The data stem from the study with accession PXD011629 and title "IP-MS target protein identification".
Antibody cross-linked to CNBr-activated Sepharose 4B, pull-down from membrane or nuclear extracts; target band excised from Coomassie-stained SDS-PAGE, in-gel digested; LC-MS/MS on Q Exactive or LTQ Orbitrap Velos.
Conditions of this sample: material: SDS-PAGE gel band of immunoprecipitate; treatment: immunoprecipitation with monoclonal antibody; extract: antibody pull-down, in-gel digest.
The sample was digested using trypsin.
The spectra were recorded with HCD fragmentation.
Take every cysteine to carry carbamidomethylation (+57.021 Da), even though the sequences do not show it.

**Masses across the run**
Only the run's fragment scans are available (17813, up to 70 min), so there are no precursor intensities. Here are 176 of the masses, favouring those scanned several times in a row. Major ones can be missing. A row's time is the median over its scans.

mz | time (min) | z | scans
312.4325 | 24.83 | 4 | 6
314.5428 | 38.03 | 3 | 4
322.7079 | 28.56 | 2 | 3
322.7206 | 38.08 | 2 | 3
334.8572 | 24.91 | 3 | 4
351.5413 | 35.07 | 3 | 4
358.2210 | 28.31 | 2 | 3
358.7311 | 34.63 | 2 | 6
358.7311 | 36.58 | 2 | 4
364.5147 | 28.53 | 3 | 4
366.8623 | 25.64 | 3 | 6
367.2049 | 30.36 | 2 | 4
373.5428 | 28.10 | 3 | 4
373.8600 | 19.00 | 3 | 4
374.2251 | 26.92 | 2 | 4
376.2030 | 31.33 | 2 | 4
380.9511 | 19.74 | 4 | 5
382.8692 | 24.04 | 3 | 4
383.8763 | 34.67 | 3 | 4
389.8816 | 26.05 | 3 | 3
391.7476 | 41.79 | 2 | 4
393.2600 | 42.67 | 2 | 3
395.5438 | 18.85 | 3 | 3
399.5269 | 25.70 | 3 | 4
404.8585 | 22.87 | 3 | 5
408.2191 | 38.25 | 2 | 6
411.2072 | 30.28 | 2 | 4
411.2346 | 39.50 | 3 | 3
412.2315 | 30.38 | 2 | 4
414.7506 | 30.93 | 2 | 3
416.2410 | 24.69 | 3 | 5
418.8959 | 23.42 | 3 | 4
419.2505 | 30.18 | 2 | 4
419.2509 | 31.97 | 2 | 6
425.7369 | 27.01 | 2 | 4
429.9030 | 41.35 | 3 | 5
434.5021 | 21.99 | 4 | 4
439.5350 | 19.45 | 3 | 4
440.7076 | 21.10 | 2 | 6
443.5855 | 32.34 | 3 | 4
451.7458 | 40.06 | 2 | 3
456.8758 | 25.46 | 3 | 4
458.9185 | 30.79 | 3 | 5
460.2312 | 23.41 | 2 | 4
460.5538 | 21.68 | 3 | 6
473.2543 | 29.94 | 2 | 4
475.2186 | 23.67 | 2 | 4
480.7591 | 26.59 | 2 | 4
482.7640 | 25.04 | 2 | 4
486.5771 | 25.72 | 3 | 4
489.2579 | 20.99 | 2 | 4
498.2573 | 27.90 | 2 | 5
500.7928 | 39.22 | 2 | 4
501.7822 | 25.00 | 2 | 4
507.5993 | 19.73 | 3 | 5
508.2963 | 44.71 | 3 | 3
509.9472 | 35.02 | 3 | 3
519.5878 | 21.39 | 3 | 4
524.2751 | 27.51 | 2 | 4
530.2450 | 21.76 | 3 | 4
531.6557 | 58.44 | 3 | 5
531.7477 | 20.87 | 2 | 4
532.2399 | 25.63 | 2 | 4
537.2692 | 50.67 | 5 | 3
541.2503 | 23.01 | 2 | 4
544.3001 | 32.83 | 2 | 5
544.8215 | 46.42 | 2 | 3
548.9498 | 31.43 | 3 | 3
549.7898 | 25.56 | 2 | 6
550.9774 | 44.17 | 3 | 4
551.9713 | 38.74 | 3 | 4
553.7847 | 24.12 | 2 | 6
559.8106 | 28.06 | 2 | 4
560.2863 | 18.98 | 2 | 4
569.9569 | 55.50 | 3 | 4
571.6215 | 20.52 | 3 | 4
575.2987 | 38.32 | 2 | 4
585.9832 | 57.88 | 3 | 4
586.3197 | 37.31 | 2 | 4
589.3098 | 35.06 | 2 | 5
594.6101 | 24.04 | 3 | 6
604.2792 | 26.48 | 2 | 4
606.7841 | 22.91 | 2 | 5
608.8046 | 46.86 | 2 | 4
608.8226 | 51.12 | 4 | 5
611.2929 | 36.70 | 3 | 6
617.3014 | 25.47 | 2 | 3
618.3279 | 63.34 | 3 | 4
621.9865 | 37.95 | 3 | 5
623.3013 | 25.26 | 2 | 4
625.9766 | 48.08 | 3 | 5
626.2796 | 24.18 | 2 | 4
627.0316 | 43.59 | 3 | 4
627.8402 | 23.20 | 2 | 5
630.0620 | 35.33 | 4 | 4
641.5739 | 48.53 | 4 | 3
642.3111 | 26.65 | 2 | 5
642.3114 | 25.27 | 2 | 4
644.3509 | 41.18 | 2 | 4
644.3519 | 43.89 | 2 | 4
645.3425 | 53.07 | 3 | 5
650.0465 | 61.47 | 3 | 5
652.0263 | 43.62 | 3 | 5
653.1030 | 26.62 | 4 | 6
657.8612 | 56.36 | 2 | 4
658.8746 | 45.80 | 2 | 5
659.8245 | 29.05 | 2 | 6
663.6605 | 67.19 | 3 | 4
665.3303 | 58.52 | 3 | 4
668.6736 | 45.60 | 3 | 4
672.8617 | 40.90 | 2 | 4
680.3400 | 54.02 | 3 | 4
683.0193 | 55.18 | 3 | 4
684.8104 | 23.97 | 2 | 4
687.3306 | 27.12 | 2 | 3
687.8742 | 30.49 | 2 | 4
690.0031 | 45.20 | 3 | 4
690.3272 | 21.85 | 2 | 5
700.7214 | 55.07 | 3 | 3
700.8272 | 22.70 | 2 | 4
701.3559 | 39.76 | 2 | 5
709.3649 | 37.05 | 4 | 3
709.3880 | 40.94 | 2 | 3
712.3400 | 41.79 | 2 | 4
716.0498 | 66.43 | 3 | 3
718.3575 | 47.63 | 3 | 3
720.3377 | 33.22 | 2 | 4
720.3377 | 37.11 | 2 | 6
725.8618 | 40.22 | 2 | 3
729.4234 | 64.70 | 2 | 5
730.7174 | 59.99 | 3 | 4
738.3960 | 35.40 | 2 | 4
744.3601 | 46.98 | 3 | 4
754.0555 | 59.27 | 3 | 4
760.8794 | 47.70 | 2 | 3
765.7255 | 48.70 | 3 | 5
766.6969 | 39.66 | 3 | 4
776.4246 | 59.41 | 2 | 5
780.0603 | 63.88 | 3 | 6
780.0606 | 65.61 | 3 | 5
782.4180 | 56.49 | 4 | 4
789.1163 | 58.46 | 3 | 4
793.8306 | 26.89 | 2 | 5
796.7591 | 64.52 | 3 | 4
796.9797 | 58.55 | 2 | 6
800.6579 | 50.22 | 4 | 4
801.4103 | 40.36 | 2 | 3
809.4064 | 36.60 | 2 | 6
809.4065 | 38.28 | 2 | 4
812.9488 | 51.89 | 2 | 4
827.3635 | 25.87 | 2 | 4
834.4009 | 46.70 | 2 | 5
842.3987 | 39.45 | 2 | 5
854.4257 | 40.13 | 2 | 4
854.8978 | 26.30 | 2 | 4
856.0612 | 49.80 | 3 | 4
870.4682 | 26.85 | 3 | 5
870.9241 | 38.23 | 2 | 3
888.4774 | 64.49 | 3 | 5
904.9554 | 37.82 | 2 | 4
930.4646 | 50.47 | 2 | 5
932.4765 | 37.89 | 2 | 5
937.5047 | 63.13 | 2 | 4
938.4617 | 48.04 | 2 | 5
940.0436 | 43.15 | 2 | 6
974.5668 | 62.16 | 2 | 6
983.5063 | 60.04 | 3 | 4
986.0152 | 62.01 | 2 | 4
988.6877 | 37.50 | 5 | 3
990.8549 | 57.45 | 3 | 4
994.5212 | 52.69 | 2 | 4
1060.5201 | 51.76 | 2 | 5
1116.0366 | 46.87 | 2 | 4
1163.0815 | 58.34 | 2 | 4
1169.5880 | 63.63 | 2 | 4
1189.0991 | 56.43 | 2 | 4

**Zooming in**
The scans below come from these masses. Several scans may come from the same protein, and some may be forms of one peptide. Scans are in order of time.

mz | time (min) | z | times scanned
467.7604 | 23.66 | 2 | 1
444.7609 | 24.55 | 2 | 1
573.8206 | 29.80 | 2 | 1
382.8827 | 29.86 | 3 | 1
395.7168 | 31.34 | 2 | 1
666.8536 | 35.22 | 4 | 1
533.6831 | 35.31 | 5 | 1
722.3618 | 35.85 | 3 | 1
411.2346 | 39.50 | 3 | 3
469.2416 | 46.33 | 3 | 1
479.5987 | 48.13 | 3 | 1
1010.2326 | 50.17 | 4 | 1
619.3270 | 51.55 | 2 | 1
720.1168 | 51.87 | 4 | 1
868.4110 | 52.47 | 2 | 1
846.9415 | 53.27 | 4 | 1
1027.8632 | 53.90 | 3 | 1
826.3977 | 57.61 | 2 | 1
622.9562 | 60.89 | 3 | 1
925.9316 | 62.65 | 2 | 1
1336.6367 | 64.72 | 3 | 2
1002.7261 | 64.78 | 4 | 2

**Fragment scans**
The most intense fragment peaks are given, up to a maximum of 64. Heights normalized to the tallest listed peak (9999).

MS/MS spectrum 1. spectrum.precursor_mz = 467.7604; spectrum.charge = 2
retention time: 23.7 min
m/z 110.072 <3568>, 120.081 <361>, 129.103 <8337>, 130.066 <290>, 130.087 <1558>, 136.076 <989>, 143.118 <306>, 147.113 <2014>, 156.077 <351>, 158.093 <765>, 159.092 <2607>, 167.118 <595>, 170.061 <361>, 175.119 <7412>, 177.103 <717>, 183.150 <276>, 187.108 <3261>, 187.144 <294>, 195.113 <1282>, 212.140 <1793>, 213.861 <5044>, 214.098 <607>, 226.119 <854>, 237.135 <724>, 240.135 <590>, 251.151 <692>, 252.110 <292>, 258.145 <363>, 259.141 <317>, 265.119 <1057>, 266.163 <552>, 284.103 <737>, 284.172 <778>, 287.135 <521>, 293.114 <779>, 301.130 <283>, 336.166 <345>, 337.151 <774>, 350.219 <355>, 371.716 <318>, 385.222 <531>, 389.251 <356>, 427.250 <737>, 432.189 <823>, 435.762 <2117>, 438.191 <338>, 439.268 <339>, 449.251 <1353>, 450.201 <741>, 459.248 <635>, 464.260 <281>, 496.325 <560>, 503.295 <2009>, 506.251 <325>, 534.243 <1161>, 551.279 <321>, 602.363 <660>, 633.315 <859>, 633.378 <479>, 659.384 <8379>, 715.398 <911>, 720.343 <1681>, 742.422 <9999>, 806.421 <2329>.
Suggested sequence: KM[Oxidation]GVNLTR - high, 99%
Protein: Pyrroline-5-carboxylate reductase 2 (PYCR2, Q96C36, Homo sapiens)
Ions assigned: y1-NH3 (158.09) | y1 (175.12) | b2-CH4SO (212.14) | y2-NH3 (259.14) | y3 (389.25) | p-CH4SO^2+ (435.76) | p-NH3^2+ (459.25) | y4 (503.30) | y5 (602.36) | y6 (659.38) | y7-CH4SO (742.42) | y7 (806.42)

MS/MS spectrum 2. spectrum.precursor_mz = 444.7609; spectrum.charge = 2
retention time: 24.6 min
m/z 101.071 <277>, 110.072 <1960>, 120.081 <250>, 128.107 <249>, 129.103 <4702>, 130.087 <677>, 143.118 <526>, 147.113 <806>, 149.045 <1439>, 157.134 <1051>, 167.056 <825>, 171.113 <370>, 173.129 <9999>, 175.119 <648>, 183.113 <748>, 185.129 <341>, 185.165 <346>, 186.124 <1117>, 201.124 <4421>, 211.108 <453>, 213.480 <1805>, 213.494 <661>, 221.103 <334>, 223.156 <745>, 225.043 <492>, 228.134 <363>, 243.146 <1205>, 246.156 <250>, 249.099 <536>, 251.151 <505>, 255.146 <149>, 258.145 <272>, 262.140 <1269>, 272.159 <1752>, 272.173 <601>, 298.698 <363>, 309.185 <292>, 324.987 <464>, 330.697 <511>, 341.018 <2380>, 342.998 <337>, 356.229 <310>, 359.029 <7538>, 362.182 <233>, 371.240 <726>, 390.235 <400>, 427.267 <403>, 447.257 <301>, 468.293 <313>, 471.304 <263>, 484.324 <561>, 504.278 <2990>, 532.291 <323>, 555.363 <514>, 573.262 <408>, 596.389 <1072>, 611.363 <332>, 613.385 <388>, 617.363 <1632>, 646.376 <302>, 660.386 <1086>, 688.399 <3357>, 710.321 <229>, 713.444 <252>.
Suggested sequence: SLALGGKKD - high, 99%
Protein: Pyrroline-5-carboxylate reductase 2 (PYCR2, Q96C36, Homo sapiens)
Ions assigned: a2 (173.13) | b2-H2O (183.11) | b2 (201.12) | LGG internal (228.13) | GGK internal (243.15) | y2 (262.14) | b3 (272.16) | y6^2+ (309.19) | LGGK internal (356.23) | GGKK internal (371.24) | y3 (390.24) | y4 (447.26) | y5 (504.28) | y6 (617.36) | y7 (688.40)

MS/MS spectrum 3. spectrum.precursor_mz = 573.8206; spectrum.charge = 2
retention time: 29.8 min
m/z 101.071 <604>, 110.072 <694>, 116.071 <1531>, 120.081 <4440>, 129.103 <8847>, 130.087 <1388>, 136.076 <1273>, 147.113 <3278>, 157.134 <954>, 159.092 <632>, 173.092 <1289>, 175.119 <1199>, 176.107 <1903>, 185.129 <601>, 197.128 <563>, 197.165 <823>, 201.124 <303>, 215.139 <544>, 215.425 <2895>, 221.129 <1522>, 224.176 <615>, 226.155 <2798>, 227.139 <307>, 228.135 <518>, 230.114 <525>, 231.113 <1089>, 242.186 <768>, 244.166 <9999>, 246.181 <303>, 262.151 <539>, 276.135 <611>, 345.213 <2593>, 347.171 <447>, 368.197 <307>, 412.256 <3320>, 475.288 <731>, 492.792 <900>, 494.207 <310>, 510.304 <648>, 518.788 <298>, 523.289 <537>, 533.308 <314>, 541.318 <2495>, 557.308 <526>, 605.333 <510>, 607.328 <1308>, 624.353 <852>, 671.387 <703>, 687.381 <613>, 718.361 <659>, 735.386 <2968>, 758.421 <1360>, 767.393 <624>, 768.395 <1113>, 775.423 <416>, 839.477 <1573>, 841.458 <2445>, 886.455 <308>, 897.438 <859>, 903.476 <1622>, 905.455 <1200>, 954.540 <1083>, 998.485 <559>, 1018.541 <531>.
Suggested sequence: KLM[Oxidation]AFQPAPK - high, 99%
Protein: Pyrroline-5-carboxylate reductase 2 (PYCR2, Q96C36, Homo sapiens)
Ions assigned: immonium Q (101.07) | immonium F (120.08) | y1-H2O (129.10) | y1-NH3 (130.09) | y1 (147.11) | b2-H2O (224.18) | y2-H2O (226.16) | y2-NH3 (227.14) | b2 (242.19) | y2 (244.17) | y5-NH3^2+ (262.15) | FQ internal (276.14) | AFQ internal (347.17) | b6^2+ (368.20) | y4 (412.26) | M[Oxidation]AFQ internal (494.21) | y5-NH3 (523.29) | b5 (607.33) | b6-CH4SO (671.39) | y6 (687.38) | b6-NH3 (718.36) | b6 (735.39) | y7 (758.42) | b8-CH4SO (839.48) | y8-CH4SO (841.46) | b8-NH3 (886.46) | b8 (903.48) | y8 (905.46) | y9-CH4SO (954.54) | y9 (1018.54)

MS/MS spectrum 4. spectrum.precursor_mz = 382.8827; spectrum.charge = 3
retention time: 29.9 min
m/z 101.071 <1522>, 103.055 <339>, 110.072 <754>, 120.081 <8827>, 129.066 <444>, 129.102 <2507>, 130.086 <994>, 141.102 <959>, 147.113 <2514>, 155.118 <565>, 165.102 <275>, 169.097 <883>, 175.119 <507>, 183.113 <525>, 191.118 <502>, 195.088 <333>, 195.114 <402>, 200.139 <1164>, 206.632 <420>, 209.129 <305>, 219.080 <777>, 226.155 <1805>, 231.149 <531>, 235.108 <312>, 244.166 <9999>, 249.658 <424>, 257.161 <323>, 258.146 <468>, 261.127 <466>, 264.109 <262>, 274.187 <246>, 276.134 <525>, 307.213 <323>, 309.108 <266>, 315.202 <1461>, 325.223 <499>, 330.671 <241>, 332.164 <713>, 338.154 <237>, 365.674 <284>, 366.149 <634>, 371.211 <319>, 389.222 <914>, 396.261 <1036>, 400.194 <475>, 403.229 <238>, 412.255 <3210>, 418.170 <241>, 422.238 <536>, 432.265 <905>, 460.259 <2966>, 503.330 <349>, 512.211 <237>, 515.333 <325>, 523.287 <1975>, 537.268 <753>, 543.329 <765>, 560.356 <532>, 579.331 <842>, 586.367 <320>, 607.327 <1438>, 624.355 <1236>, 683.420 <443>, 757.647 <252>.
The same neutral mass as scan 3, at another charge and at about the same time. Shared peaks include scan 3's b5, y1, y2 and y4.
Suggested sequence: KLM[Oxidation]AFQPAPK - high, 99%
Protein: Pyrroline-5-carboxylate reductase 2 (PYCR2, Q96C36, Homo sapiens)
Ions assigned: immonium Q (101.07) | immonium F (120.08) | y1-H2O (129.10) | y1-NH3 (130.09) | PA-CO internal (141.10) | y1 (147.11) | PA internal (169.10) | b3^2+ (195.11) | y4^2+ (206.63) | M[Oxidation]A internal (219.08) | y2-H2O (226.16) | y2 (244.17) | LM[Oxidation] internal (261.13) | FQ internal (276.13) | y3 (315.20) | b3-CH4SO (325.22) | LM[Oxidation]A internal (332.16) | M[Oxidation]AF internal (366.15) | b3-H2O (371.21) | b3 (389.22) | b4-CH4SO (396.26) | y4 (412.26) | a4 (432.27) | b4 (460.26) | y5-NH3 (523.29) | b5-CH4SO (543.33) | a5 (579.33) | b5 (607.33)

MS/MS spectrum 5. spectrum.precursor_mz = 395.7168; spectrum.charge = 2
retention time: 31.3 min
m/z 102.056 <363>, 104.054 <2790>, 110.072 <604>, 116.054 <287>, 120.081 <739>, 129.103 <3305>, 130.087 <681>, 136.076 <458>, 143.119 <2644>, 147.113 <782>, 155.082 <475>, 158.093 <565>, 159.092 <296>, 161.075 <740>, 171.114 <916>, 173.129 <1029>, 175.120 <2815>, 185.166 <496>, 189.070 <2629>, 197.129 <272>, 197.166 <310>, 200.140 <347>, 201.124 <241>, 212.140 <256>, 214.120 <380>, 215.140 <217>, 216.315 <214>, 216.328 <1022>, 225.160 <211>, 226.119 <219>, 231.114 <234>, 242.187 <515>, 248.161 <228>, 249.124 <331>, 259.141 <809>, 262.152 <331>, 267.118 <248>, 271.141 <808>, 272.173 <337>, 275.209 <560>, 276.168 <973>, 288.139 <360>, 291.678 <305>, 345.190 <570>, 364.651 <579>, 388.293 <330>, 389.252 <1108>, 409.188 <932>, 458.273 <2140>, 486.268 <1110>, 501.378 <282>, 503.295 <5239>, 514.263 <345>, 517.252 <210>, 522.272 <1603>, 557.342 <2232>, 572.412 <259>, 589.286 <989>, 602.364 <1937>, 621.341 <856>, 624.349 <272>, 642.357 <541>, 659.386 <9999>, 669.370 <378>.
Relative to scan 1, the neutral mass is about 144.09 Da lighter. The peaks in common include that scan's y1, y3, y4, y5 and y6.
Suggested sequence: MGVNLTR - high, 99%
Protein: Pyrroline-5-carboxylate reductase 2 (PYCR2, Q96C36, Homo sapiens)
Ions assigned: immonium M (104.05) | y1-NH3 (158.09) | a2 (161.08) | y1 (175.12) | b2 (189.07) | LT-H2O internal (197.13) | VN internal (214.12) | LT internal (215.14) | y2-NH3 (259.14) | GVN internal (271.14) | y2 (276.17) | b3 (288.14) | y3 (389.25) | y4-NH3 (486.27) | y4 (503.30) | y5 (602.36) | y6-NH3 (642.36) | y6 (659.39)

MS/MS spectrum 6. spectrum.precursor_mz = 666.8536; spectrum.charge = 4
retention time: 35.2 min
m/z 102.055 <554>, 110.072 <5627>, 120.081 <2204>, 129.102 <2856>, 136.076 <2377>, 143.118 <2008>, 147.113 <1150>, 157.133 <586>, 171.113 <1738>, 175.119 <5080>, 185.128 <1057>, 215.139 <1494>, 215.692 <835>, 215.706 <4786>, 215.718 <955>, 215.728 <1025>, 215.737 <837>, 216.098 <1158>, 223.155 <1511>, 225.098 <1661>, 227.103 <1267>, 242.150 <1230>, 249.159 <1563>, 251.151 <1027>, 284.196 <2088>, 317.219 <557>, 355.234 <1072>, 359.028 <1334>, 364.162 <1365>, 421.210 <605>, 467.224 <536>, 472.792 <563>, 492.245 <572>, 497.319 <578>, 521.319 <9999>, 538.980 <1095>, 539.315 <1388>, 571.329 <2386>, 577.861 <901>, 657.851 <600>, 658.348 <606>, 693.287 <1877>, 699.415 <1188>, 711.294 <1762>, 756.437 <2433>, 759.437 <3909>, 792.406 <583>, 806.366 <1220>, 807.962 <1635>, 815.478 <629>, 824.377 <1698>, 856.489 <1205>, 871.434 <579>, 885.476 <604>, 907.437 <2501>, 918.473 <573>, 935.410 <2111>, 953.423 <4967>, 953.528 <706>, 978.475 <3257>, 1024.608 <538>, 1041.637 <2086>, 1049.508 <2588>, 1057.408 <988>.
Suggested sequence: ELSHEDLEPPPEHIPPPPRPPKR - high, 99%
Protein: Tyrosine-protein phosphatase non-receptor type 1 (PTPN1, P18031, Homo sapiens)
Ions assigned: a1 (102.06) | immonium H (110.07) | y1 (175.12) | a2 (215.14) | HI-CO internal (223.16) | SH internal (225.10) | EP internal (227.10) | HI internal (251.15) | PEH internal (364.16) | EPPP internal (421.21) | b4 (467.22) | y8^2+ (472.79) | y4 (497.32) | y9^2+ (521.32) | y14^3+ (538.98) | y14^3+ isotope (539.32) | y15^3+ (571.33) | y10^2+ (577.86) | b6-H2O (693.29) | b6 (711.29) | y13^2+ (759.44) | b7-H2O (806.37) | y14^2+ (807.96) | b7 (824.38) | y15^2+ (856.49) | b8-H2O (935.41) | b8 (953.42) | y9-NH3 (1024.61) | y9 (1041.64)

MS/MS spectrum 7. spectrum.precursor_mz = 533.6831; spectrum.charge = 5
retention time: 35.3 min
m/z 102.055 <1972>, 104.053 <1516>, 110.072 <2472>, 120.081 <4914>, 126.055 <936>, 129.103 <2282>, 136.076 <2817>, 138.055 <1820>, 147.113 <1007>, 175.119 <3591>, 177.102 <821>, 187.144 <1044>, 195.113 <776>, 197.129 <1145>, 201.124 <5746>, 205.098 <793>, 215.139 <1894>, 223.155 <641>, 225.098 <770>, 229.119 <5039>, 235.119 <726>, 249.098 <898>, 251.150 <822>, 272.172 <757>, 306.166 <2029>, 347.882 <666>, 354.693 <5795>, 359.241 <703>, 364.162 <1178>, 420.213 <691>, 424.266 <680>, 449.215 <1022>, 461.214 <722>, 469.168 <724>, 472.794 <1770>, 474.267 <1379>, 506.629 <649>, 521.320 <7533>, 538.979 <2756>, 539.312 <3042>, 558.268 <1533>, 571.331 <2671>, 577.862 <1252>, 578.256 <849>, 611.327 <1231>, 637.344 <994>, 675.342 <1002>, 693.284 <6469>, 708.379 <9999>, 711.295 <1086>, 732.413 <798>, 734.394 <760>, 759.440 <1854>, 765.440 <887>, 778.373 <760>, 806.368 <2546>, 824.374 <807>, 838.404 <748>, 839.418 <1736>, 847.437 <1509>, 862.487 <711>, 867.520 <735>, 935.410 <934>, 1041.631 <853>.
Same neutral mass as scan 6, in a different charge state and at about the same time. Shared peaks include that scan's y1, y8^2+, y9, y9^2+, y10^2+, y13^2+, y14^3+ and y15^3+.
Suggested sequence: ELSHEDLEPPPEHIPPPPRPPKR - fairly high, 90%
Protein: Tyrosine-protein phosphatase non-receptor type 1 (PTPN1, P18031, Homo sapiens)
Ions assigned: a1 (102.06) | immonium H (110.07) | y1 (175.12) | a2 (215.14) | y9^3+ (347.88) | PEH internal (364.16) | y7^2+ (424.27) | b4-H2O (449.22) | PPEH internal (461.21) | SHED internal (469.17) | y8^2+ (472.79) | y13^3+ (506.63) | y9^2+ (521.32) | y14^3+ (538.98) | y14^3+ isotope (539.31) | PPPEH internal (558.27) | y15^3+ (571.33) | y10^2+ (577.86) | b5-H2O (578.26) | b6-H2O (693.28) | b6 (711.30) | y13^2+ (759.44) | b7-H2O (806.37) | b7 (824.37) | b8-H2O (935.41) | y9 (1041.63)

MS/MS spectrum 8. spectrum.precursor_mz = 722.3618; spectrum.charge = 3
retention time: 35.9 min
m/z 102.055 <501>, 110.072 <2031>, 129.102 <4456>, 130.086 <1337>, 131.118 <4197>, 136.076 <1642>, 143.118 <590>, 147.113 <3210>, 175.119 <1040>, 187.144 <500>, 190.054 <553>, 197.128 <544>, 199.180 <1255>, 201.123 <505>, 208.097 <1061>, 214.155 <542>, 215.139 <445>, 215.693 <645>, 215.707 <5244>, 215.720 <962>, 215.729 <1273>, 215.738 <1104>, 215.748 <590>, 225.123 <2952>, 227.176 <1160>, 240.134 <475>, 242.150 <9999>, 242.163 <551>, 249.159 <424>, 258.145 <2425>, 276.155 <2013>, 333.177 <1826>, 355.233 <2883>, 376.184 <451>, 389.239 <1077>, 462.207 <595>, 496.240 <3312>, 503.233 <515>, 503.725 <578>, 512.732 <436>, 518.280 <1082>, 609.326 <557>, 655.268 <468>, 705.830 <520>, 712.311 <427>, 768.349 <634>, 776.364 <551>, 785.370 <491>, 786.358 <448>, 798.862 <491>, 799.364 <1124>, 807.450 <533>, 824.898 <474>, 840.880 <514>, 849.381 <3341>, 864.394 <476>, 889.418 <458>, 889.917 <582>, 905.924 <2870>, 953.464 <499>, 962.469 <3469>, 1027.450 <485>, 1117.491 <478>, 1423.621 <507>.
Suggested sequence: LQLLTGEHRPEDEEELEK - high, 99%
Protein: Metaxin-1 (MTX1, Q13505, Homo sapiens)
Ions assigned: immonium E (102.06) | immonium H (110.07) | y1-H2O (129.10) | y1-NH3 (130.09) | y1 (147.11) | LT-CO internal (187.14) | LT-H2O internal (197.13) | LL-CO internal (199.18) | a2 (214.16) | LT internal (215.14) | b2-NH3 (225.12) | LL internal (227.18) | b2 (242.15) | y2-H2O (258.15) | y2 (276.16) | b3 (355.23) | y3 (389.24) | y4 (518.28) | y11^2+ (705.83) | y6 (776.36) | y13^2+ (798.86) | y14^2+ (849.38) | y15^2+ (905.92) | y16-H2O^2+ (953.46) | y16^2+ (962.47) | y9 (1117.49)

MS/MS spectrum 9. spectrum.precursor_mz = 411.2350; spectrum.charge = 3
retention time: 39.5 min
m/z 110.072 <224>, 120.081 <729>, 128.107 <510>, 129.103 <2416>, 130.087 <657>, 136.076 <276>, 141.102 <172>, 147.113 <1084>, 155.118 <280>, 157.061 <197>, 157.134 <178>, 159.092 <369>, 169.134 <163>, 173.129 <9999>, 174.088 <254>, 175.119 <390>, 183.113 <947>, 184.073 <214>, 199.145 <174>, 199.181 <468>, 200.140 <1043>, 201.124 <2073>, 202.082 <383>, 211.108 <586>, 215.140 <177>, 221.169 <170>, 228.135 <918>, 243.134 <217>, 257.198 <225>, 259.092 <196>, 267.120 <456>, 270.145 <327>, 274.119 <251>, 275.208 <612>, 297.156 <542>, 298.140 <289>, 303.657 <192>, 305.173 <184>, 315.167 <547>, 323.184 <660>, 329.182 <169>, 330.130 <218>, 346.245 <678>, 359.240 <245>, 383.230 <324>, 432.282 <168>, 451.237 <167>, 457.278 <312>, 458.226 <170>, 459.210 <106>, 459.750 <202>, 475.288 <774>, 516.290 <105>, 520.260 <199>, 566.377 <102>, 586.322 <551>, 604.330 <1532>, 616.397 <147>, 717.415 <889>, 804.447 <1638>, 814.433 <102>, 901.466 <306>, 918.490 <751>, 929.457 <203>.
Suggested sequence: QTLTAAEVSALK - low, 60%
Protein: Exocyst complex component EXO84B (EXO84B_4, A0A3L6FPD0, Zea mays), if the peptide is right
Ions assigned: y1-H2O (129.10) | y1-NH3 (130.09) | y1 (147.11) | y4-NH3^2+ (201.12) | b6 (586.32) | y7 (717.42) | b8 (814.43) | b9 (901.47)

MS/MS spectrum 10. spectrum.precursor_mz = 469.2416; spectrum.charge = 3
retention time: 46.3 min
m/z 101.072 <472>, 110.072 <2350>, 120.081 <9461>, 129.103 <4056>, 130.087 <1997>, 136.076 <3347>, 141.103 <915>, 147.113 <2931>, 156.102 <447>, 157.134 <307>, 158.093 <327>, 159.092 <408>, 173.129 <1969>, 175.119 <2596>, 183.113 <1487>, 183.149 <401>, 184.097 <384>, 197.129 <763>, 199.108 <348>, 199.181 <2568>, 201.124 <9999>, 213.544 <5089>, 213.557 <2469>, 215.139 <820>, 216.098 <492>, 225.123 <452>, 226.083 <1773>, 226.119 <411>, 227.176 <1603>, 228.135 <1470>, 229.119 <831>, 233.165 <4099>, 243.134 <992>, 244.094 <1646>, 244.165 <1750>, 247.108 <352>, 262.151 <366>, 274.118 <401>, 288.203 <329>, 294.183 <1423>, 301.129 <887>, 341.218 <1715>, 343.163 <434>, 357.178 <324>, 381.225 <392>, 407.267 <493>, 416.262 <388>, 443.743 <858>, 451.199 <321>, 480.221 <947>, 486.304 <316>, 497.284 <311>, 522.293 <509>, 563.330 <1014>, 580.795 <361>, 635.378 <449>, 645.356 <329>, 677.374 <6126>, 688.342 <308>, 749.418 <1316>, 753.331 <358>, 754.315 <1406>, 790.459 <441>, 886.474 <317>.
Suggested sequence: DLQYHNLDLFK - high, 99%
Protein: FAST kinase domain-containing protein 2, mitochondrial (FASTKD2, Q9NYY8, Homo sapiens)
Ions assigned: immonium Q (101.07) | immonium H (110.07) | immonium F (120.08) | y1-H2O (129.10) | y1-NH3 (130.09) | immonium Y (136.08) | y1 (147.11) | a2 (201.12) | NL internal (228.14) | b2 (229.12) | y2 (294.18) | YH internal (301.13) | NLD internal (343.16) | b3 (357.18) | y3 (407.27) | y7^2+ (443.74) | HNLD internal (480.22) | y4 (522.29) | y9-NH3^2+ (580.80) | y5 (635.38) | y6 (749.42) | b6-H2O (753.33) | b6-NH3 (754.32) | y7 (886.47)
Probable co-eluting peptide: FINFQLR/2 at m/z 469.27, with y1 (175.12) | y2 (288.20) | y3 (416.26) | y4 (563.33) | y5 (677.37) | y6 (790.46)

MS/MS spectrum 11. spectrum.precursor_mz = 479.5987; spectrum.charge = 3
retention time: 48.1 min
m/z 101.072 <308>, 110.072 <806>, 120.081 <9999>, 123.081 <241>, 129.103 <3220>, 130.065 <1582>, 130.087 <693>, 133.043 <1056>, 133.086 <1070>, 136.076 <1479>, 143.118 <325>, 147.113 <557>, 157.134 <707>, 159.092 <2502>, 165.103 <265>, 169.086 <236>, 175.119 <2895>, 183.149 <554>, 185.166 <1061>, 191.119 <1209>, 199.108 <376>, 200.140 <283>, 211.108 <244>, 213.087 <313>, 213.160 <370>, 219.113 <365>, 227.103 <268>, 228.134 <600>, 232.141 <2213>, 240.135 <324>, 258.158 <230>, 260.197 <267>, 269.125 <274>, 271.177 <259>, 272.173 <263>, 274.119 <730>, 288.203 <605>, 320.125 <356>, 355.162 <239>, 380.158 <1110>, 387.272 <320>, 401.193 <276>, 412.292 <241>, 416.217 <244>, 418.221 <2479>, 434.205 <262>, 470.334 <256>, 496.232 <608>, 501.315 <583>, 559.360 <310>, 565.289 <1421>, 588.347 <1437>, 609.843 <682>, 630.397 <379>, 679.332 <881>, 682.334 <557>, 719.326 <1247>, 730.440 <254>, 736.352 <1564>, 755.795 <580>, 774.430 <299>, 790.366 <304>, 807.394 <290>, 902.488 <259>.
Suggested sequence: AKIVFAAGNFWGR - high, 99%
Protein: Ornithine aminotransferase, mitochondrial (OAT, P04181, Homo sapiens)
Ions assigned: immonium F (120.08) | immonium W (159.09) | y1 (175.12) | IV-CO internal (185.17) | FA-CO internal (191.12) | b2 (200.14) | IV internal (213.16) | FA internal (219.11) | y2 (232.14) | b5-H2O^2+ (271.18) | y3-NH3 (401.19) | b4 (412.29) | y3 (418.22) | b5 (559.36) | y4 (565.29) | b6 (630.40) | y5 (679.33) | y6-NH3 (719.33) | y6 (736.35) | y7-NH3 (790.37) | y7 (807.39)

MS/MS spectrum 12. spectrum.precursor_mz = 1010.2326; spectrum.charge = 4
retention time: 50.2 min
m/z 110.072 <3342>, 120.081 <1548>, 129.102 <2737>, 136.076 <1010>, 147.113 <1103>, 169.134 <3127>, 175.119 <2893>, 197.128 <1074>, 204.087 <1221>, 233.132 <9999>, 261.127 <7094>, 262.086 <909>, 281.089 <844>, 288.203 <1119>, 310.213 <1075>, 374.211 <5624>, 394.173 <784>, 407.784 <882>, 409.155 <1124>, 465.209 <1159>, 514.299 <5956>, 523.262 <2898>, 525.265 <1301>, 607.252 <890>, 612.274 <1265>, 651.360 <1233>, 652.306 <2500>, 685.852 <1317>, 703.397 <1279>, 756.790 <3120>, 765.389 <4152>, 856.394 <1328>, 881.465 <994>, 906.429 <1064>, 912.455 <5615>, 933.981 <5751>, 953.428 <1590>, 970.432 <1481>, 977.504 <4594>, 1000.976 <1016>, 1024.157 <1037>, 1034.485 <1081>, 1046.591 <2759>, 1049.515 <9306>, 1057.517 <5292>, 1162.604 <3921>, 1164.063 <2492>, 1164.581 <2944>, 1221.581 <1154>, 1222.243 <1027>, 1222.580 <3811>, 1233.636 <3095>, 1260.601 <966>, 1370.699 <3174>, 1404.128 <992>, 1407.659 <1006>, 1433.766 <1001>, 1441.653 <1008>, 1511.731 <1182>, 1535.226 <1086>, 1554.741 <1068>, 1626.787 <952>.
Suggested sequence: M[Oxidation]LLDSEQHPCQLKDNVCSPGGATIHALHFLESGGFR - fairly high, 90%
Protein: Pyrroline-5-carboxylate reductase 2 (PYCR2, Q96C36, Homo sapiens)
Ions assigned: immonium H (110.07) | immonium F (120.08) | y1 (175.12) | b2-CH4SO (197.13) | a2 (233.13) | b2 (261.13) | b3-CH4SO (310.21) | b3 (374.21) | y5 (523.26) | y9^2+ (525.27) | y6 (652.31) | y12^2+ (685.85) | y7 (765.39) | b14^2+ (856.39) | b8-CH4SO (906.43) | y8 (912.46) | y18^2+ (933.98) | b8 (970.43) | y19^2+ (977.50) | y9 (1049.52) | y20^2+ (1057.52) | y10 (1162.60) | y22^2+ (1164.06) | y23^2+ (1221.58) | y33^3+ (1222.24) | y33^3+ isotope (1222.58) | y11 (1233.64) | y12 (1370.70) | b28-H2O^2+ (1554.74)

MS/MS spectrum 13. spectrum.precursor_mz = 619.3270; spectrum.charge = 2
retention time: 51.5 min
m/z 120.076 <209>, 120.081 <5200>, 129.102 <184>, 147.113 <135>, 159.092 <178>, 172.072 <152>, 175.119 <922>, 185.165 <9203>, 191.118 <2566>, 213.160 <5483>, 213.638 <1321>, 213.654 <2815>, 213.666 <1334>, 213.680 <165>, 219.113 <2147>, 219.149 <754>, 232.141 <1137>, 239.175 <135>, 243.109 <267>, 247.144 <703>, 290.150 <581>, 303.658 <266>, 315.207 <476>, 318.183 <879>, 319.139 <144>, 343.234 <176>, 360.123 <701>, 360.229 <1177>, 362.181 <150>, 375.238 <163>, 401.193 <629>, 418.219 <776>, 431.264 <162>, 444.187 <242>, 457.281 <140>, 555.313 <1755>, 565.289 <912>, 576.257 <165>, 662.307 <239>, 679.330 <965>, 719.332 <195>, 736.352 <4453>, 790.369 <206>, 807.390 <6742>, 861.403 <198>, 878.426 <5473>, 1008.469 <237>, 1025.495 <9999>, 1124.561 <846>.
Against scan 11, this peptide measures about 199.13 Da lighter. The peaks in common include scan 11's y1, y2, y3, y4, y5, y6 and y7. Moved by the same mass: scan 11's b4 to 213.16 (b2 here), b5 to 360.23 (b3 here), b6 to 431.26 (b4 here).
Suggested sequence: IVFAAGNFWGR - high, 99%
Protein: Ornithine aminotransferase, mitochondrial (OAT, P04181, Homo sapiens)
Ions assigned: immonium F (120.08) | immonium W (159.09) | GN internal (172.07) | y1 (175.12) | a2 (185.17) | FA-CO internal (191.12) | b2 (213.16) | FA internal (219.11) | VF-CO internal (219.15) | y2 (232.14) | AGN internal (243.11) | VF internal (247.14) | FAA internal (290.15) | VFA internal (318.18) | GNF internal (319.14) | b3 (360.23) | y3-NH3 (401.19) | y3 (418.22) | b4 (431.26) | y4 (565.29) | y5-NH3 (662.31) | y5 (679.33) | y6-NH3 (719.33) | y6 (736.35) | y7-NH3 (790.37) | y7 (807.39) | y8-NH3 (861.40) | y8 (878.43) | y9-NH3 (1008.47) | y9 (1025.50) | y10 (1124.56)

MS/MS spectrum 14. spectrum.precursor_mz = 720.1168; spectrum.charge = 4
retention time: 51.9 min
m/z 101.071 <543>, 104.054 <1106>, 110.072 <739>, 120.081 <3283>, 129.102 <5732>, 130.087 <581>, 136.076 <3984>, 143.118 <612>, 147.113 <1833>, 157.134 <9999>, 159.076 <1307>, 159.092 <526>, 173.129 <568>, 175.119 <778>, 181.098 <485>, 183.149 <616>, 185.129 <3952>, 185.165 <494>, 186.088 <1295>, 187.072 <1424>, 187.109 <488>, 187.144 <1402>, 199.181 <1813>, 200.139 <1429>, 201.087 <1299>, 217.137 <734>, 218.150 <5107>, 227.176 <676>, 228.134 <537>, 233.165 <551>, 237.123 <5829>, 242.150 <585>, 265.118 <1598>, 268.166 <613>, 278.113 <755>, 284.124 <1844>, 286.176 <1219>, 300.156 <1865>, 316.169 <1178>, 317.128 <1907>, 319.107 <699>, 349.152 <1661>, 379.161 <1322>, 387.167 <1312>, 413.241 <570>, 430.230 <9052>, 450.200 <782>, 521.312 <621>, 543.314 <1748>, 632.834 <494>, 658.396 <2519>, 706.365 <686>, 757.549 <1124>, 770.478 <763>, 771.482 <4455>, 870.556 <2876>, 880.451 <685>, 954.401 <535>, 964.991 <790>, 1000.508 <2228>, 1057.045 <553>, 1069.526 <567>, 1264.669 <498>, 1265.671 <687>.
Suggested sequence: AITYNAMLAETSTVFHQNDVKIPDAK - fairly high, 90%
Protein: Transmembrane protein 70, mitochondrial (TMEM70, Q9BUB7, Homo sapiens)
Ions assigned: immonium Q (101.07) | immonium M (104.05) | immonium H (110.07) | immonium F (120.08) | y1-H2O (129.10) | y1-NH3 (130.09) | immonium Y (136.08) | y1 (147.11) | a2 (157.13) | DA-CO internal (159.08) | b2 (185.13) | NA internal (186.09) | DA internal (187.07) | y2-H2O (200.14) | AE internal (201.09) | y2 (218.15) | TY-CO internal (237.12) | TY internal (265.12) | b3-H2O (268.17) | YN internal (278.11) | PDA internal (284.12) | b3 (286.18) | AML internal (316.17) | NAM internal (317.13) | YNA internal (349.15) | TYN internal (379.16) | y4 (430.23) | TYNA internal (450.20) | y5 (543.31) | y11^2+ (632.83) | y12^2+ (706.37) | y7 (770.48) | y17^2+ (964.99) | y18^2+ (1000.51) | y19^2+ (1057.05) | y11 (1264.67) | y11 isotope (1265.67)

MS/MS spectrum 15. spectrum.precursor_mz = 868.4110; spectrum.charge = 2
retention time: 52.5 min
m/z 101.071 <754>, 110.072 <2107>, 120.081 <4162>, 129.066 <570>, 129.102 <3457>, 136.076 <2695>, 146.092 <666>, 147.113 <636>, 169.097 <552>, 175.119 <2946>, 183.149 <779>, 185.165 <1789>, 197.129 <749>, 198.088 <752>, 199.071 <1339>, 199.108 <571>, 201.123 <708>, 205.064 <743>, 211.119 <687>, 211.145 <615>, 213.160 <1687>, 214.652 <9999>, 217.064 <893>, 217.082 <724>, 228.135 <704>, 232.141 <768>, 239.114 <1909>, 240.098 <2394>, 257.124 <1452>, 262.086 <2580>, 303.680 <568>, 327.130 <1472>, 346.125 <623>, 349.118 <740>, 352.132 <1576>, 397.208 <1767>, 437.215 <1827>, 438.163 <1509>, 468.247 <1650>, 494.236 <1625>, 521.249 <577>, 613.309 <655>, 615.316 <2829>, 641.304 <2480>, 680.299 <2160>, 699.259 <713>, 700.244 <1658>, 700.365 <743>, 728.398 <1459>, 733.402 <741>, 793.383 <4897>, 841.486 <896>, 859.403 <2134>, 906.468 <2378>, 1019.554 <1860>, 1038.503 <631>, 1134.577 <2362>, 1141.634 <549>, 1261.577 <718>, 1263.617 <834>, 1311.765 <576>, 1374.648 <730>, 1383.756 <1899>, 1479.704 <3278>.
Suggested sequence: QQSEEDLLLQDFS[Formyl]R - fairly high, 90%
Protein: Translocon-associated protein subunit gamma (SSR3, Q9UNL2, Homo sapiens)
Ions assigned: a1 (101.07) | immonium F (120.08) | y1 (175.12) | b2-H2O (239.11) | b2-NH3 (240.10) | b2 (257.12) | b3-NH3 (327.13) | SEE internal (346.13) | y3 (437.22) | y5 (680.30) | b6-H2O (699.26) | b6-NH3 (700.24) | y6 (793.38) | p-H2O^2+ (859.40) | y7 (906.47) | y8 (1019.55) | b9-H2O (1038.50) | y9 (1134.58) | y10 (1263.62) | y11-H2O (1374.65) | y12 (1479.70)

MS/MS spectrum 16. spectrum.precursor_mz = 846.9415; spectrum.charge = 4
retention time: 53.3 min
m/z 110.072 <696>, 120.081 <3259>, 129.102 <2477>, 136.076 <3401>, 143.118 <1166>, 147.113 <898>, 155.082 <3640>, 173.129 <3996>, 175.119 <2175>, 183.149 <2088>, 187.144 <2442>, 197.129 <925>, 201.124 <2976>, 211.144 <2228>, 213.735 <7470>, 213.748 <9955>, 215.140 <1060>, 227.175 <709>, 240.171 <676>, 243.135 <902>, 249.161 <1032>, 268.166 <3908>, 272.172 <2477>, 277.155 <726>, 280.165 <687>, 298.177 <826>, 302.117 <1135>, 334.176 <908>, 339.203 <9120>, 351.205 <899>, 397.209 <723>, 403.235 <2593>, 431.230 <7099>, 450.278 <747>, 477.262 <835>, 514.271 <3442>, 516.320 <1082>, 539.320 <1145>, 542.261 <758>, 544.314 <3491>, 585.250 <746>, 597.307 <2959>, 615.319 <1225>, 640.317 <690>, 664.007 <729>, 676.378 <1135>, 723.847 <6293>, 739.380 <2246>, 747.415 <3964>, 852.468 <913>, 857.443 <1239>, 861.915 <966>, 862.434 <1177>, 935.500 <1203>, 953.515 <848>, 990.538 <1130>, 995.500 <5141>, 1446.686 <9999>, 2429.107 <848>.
Suggested sequence: SLPLQPGM[Oxidation]VITIEPGIYIPEDDKDAPEKFR - fairly high, 90%
Protein: Xaa-Pro aminopeptidase 3 (XPNPEP3, Q9NQH7, Homo sapiens)
Ions assigned: immonium F (120.08) | immonium Y (136.08) | a2 (173.13) | y1 (175.12) | b2 (201.12) | PGI internal (268.17) | b3-H2O (280.17) | b3 (298.18) | PGM[Oxidation] internal (302.12) | GIY internal (334.18) | PLQ internal (339.20) | IEPG internal (397.21) | PGIY internal (431.23) | y3 (450.28) | PGM[Oxidation]VI internal (514.27) | b5 (539.32) | PGIYI internal (544.31) | PEDDK internal (585.25) | PGM[Oxidation]VIT internal (615.32) | PLQPGM[Oxidation] internal (640.32) | y17^3+ (664.01) | y5 (676.38) | y12^2+ (723.85) | y6 (747.42) | y14^2+ (861.92) | y8 (990.54) | y17^2+ (995.50) | y12 (1446.69)

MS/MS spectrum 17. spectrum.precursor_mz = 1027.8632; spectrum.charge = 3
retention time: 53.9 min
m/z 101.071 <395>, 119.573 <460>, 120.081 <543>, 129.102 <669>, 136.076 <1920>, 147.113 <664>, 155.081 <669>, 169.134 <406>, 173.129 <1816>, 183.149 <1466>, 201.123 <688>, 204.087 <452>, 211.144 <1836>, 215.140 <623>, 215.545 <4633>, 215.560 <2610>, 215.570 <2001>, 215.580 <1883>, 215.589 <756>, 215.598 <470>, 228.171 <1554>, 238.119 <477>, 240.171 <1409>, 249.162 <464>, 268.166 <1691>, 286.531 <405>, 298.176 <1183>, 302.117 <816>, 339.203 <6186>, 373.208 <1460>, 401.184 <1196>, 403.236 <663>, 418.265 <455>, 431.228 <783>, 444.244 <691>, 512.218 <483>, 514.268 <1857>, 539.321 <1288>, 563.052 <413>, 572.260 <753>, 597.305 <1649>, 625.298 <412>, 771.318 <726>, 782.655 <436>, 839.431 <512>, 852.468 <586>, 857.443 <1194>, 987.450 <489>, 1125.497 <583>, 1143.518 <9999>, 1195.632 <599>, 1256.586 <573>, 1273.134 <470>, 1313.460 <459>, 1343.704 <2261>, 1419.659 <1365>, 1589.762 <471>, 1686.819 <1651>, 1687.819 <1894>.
Relative to scan 16, the neutral mass is about 303.17 Da lighter. Recurring here: scan 16's b2, b3 and b5. Moved by the same mass, divided by the ion's charge: scan 16's y3 to 147.11 (y1 here), y5 to 373.21 (y3 here), y6 to 444.24 (y4 here), y12 to 1143.52 (y10 here), y12^2+ to 572.26 (y10^2+ here).
Suggested sequence: SLPLQPGM[Oxidation]VITIEPGIYIPEDDKDAPEK - fairly high, 90%
Protein: Xaa-Pro aminopeptidase 3 (XPNPEP3, Q9NQH7, Homo sapiens)
Ions assigned: immonium Q (101.07) | y1-H2O (129.10) | immonium Y (136.08) | y1 (147.11) | a2 (173.13) | b2 (201.12) | PGI internal (268.17) | b3 (298.18) | PGM[Oxidation] internal (302.12) | PLQ internal (339.20) | y3 (373.21) | PGM[Oxidation]V internal (401.18) | PGIY internal (431.23) | y4 (444.24) | PGM[Oxidation]VI internal (514.27) | b5 (539.32) | y10^2+ (572.26) | y10-H2O (1125.50) | y10 (1143.52) | y11 (1256.59) | y12 (1419.66) | y14 (1589.76) | y15 (1686.82) | y15 isotope (1687.82)

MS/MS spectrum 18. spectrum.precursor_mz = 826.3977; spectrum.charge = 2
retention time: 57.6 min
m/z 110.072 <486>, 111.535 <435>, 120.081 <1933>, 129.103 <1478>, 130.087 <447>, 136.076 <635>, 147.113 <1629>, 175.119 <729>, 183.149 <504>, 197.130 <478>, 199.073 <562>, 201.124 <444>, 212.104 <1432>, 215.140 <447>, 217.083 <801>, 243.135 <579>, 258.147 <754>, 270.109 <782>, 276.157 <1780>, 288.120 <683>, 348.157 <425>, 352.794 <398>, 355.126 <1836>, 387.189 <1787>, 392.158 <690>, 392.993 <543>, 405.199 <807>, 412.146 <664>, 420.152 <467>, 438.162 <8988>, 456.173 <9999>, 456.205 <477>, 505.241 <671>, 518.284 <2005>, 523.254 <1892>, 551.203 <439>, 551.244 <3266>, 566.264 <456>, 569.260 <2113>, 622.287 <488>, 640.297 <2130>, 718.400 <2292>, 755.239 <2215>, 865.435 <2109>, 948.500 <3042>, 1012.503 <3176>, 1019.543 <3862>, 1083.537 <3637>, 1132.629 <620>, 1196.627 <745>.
Suggested sequence: [Gln->pyro-Glu]-QGADTLAFM[Oxidation]SLLEEK - high, 99%
Protein: Metaxin-1 (MTX1, Q13505, Homo sapiens)
Ions assigned: immonium F (120.08) | y1-H2O (129.10) | y1-NH3 (130.09) | y1 (147.11) | TL-H2O internal (197.13) | DT-H2O internal (199.07) | SL internal (201.12) | a3 (212.10) | TL internal (215.14) | DT internal (217.08) | LE internal (243.14) | y2-H2O (258.15) | ADT-H2O internal (270.11) | y2 (276.16) | ADT internal (288.12) | b4 (355.13) | y3-H2O (387.19) | y3 (405.20) | b5-H2O (438.16) | b5 (456.17) | y4 (518.28) | b6-H2O (551.24) | b6 (569.26) | b7-H2O (622.29) | b7 (640.30) | y6 (718.40) | y7 (865.44) | y8 (1012.50) | y9-CH4SO (1019.54) | y9 (1083.54) | y10-CH4SO (1132.63) | y10 (1196.63)

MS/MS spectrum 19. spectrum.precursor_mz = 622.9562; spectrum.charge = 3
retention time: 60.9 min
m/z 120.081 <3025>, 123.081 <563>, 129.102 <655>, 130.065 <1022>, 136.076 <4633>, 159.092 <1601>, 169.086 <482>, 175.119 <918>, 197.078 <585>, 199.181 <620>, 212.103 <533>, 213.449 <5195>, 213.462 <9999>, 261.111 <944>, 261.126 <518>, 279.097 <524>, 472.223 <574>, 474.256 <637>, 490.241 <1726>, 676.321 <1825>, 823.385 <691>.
Suggested sequence: M[Oxidation]LQTLYDYFWWER - fairly high, 90%
Protein: Ceramide synthase 2 (CERS2, Q96G23, Homo sapiens)
Ions assigned: immonium F (120.08) | immonium Y (136.08) | immonium W (159.09) | y1 (175.12) | b2 (261.13) | YD internal (279.10) | b4-H2O (472.22) | b4 (490.24) | y4 (676.32) | y5 (823.39)

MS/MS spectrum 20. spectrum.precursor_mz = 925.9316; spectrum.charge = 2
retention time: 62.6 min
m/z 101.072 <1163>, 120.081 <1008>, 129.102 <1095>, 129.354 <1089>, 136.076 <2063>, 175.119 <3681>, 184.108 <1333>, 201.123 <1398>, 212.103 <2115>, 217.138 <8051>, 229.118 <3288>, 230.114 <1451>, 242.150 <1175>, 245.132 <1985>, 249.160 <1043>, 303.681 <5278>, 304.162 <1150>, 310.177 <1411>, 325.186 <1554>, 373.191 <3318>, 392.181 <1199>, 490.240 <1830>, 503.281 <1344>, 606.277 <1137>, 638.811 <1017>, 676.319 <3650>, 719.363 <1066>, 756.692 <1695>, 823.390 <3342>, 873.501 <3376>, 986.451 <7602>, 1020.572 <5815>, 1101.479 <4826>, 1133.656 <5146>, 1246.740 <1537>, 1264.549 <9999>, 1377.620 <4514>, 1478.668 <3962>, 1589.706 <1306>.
Against scan 19, the neutral mass is about 16.00 Da lighter. Shared peaks include that scan's y1, y4 and y5. Moved by the same mass: scan 19's b2 to 245.13.
Suggested sequence: MLQTLYDYFWWER - high, 99%
Protein: Ceramide synthase 2 (CERS2, Q96G23, Homo sapiens)
Ions assigned: immonium Q (101.07) | immonium F (120.08) | immonium Y (136.08) | y1 (175.12) | QT-H2O internal (212.10) | a2 (217.14) | QT internal (230.11) | LQ internal (242.15) | b2 (245.13) | y2 (304.16) | b3 (373.19) | LYD internal (392.18) | y3 (490.24) | y4 (676.32) | y5 (823.39) | y6 (986.45) | y7 (1101.48) | y8 (1264.55) | y9 (1377.62) | y10 (1478.67) | y11-NH3 (1589.71)

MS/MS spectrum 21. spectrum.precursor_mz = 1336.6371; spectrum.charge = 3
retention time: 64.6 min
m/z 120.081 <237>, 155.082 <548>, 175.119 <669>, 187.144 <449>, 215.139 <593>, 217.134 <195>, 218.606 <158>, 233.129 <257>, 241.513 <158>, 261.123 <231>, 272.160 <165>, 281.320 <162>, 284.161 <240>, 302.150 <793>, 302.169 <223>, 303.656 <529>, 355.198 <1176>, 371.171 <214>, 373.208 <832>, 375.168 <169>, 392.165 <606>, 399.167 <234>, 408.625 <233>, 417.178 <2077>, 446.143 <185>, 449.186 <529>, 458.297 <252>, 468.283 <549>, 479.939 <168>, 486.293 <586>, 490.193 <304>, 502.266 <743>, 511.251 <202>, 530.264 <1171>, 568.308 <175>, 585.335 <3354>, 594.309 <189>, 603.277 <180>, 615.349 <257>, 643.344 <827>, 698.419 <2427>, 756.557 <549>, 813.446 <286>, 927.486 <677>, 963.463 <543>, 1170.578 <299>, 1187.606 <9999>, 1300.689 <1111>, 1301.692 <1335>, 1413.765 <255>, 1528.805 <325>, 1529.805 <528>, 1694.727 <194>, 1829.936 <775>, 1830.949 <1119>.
Suggested sequence: TLSAISSSTDPTSYDGFGPFM[Oxidation]PGFDIIPYNDLPALER - fairly high, 90%
Protein: Ornithine aminotransferase, mitochondrial (OAT, P04181, Homo sapiens)
Ions assigned: immonium F (120.08) | GP internal (155.08) | y1 (175.12) | a2 (187.14) | b2 (215.14) | PY-CO internal (233.13) | PY internal (261.12) | LSA internal (272.16) | b3-H2O (284.16) | FGP internal (302.15) | b3 (302.17) | b4-H2O (355.20) | b4 (373.21) | PYN internal (375.17) | PFM[Oxidation] internal (392.17) | PGFD internal (417.18) | GPFM[Oxidation] internal (449.19) | a5 (458.30) | b5-H2O (468.28) | b5 (486.29) | PYND internal (490.19) | PGFDI internal (530.26) | y5-NH3 (568.31) | y5 (585.34) | y10^2+ (594.31) | PYNDL internal (603.28) | PGFDII internal (643.34) | y6 (698.42) | y7 (813.45) | y8 (927.49) | b10 (963.46) | y10-NH3 (1170.58) | y10 (1187.61) | y11 (1300.69) | y11 isotope (1301.69) | y12 (1413.77) | y13 (1528.81) | y13 isotope (1529.81) | y16 (1829.94) | y16 isotope (1830.95)

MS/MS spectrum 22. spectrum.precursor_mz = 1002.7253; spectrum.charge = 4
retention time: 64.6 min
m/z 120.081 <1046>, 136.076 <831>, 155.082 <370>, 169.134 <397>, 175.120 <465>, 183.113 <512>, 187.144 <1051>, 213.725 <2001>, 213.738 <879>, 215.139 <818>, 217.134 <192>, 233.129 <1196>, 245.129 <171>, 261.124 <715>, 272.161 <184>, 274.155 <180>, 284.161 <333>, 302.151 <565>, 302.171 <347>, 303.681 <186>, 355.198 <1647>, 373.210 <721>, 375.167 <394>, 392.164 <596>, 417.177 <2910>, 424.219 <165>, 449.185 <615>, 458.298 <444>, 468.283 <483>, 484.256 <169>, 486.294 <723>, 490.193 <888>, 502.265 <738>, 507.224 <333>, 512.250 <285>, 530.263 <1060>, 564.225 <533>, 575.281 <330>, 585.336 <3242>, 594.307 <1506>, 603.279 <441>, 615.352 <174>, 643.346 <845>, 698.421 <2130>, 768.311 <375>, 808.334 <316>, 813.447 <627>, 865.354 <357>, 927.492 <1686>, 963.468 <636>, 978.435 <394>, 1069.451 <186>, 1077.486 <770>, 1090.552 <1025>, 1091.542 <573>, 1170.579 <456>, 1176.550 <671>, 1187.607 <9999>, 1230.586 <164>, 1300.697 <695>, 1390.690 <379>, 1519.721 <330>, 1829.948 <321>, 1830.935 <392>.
Same neutral mass as scan 21, in a different charge state and at about the same time. Shared peaks include that scan's y5, y6, y7, y8, y10, y10^2+, y11 and y16.
Suggested sequence: TLSAISSSTDPTSYDGFGPFM[Oxidation]PGFDIIPYNDLPALER - fairly high, 90%
Protein: Ornithine aminotransferase, mitochondrial (OAT, P04181, Homo sapiens)
Ions assigned: immonium F (120.08) | immonium Y (136.08) | GP internal (155.08) | y1 (175.12) | a2 (187.14) | b2 (215.14) | PF-CO internal (217.13) | PY-CO internal (233.13) | PF internal (245.13) | PY internal (261.12) | LSA internal (272.16) | b3-H2O (284.16) | FGP internal (302.15) | b3 (302.17) | b4-H2O (355.20) | b4 (373.21) | PYN internal (375.17) | PFM[Oxidation] internal (392.16) | PGFD internal (417.18) | GPFM[Oxidation] internal (449.19) | a5 (458.30) | b5-H2O (468.28) | b5 (486.29) | PYND internal (490.19) | PGFDI internal (530.26) | y5 (585.34) | y10^2+ (594.31) | PYNDL internal (603.28) | PGFDII internal (643.35) | y6 (698.42) | y7 (813.45) | y8 (927.49) | b10 (963.47) | y9 (1090.55) | y10-NH3 (1170.58) | y10 (1187.61) | b13-H2O (1230.59) | y11 (1300.70) | y16 (1829.95)

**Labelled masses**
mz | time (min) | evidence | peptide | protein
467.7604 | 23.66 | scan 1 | KM[Oxidation]GVNLTR | PYCR2
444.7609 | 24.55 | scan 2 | SLALGGKKD | PYCR2
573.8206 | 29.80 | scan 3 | KLM[Oxidation]AFQPAPK | PYCR2
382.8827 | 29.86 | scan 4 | KLM[Oxidation]AFQPAPK | PYCR2
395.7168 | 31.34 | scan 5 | MGVNLTR | PYCR2
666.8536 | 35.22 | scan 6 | ELSHEDLEPPPEHIPPPPRPPKR | PTPN1
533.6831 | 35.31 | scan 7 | ELSHEDLEPPPEHIPPPPRPPKR | PTPN1
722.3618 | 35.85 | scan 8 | LQLLTGEHRPEDEEELEK | MTX1
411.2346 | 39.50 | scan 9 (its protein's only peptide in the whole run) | QTLTAAEVSALK (uncertain) | Exocyst complex component EXO84B (A0A3L6FPD0), if the peptide is right (rests on one peptide)
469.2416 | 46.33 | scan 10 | DLQYHNLDLFK | FASTKD2
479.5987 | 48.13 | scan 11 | AKIVFAAGNFWGR | OAT
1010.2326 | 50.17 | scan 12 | M[Oxidation]LLDSEQHPCQLKDNVCSPGGATIHALHFLESGGFR | PYCR2
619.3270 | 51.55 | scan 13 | IVFAAGNFWGR | OAT
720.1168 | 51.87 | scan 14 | AITYNAMLAETSTVFHQNDVKIPDAK | TMEM70
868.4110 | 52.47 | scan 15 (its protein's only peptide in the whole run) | QQSEEDLLLQDFS[Formyl]R | SSR3 (rests on one peptide)
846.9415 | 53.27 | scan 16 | SLPLQPGM[Oxidation]VITIEPGIYIPEDDKDAPEKFR | XPNPEP3
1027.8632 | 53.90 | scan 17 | SLPLQPGM[Oxidation]VITIEPGIYIPEDDKDAPEK | XPNPEP3
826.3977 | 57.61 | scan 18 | [Gln->pyro-Glu]-QGADTLAFM[Oxidation]SLLEEK | MTX1
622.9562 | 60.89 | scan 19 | M[Oxidation]LQTLYDYFWWER | CERS2
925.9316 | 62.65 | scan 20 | MLQTLYDYFWWER | CERS2
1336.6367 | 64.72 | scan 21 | TLSAISSSTDPTSYDGFGPFM[Oxidation]PGFDIIPYNDLPALER | OAT
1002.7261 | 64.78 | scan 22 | TLSAISSSTDPTSYDGFGPFM[Oxidation]PGFDIIPYNDLPALER | OAT

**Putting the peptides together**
- Scans 1, 2, 3, 4, 5 and 12: 5 peptides of Pyrroline-5-carboxylate reductase 2 (PYCR2, Q96C36, Homo sapiens). These scans cover residues 47-54, 107-116, 216-251 and 312-320 of its 320 residues.
- Scans 8 and 18: 2 peptides of Metaxin-1 (MTX1, Q13505, Homo sapiens). These scans cover residues 238-252 and 300-317 of its 466 residues.
- Scans 11, 13, 21 and 22: 3 peptides of Ornithine aminotransferase, mitochondrial (OAT, P04181, Homo sapiens). These scans cover residues 168-217 of its 439 residues.
- Scans 16 and 17: 2 peptides of Xaa-Pro aminopeptidase 3 (XPNPEP3, Q9NQH7, Homo sapiens). These scans cover residues 439-468 of its 507 residues.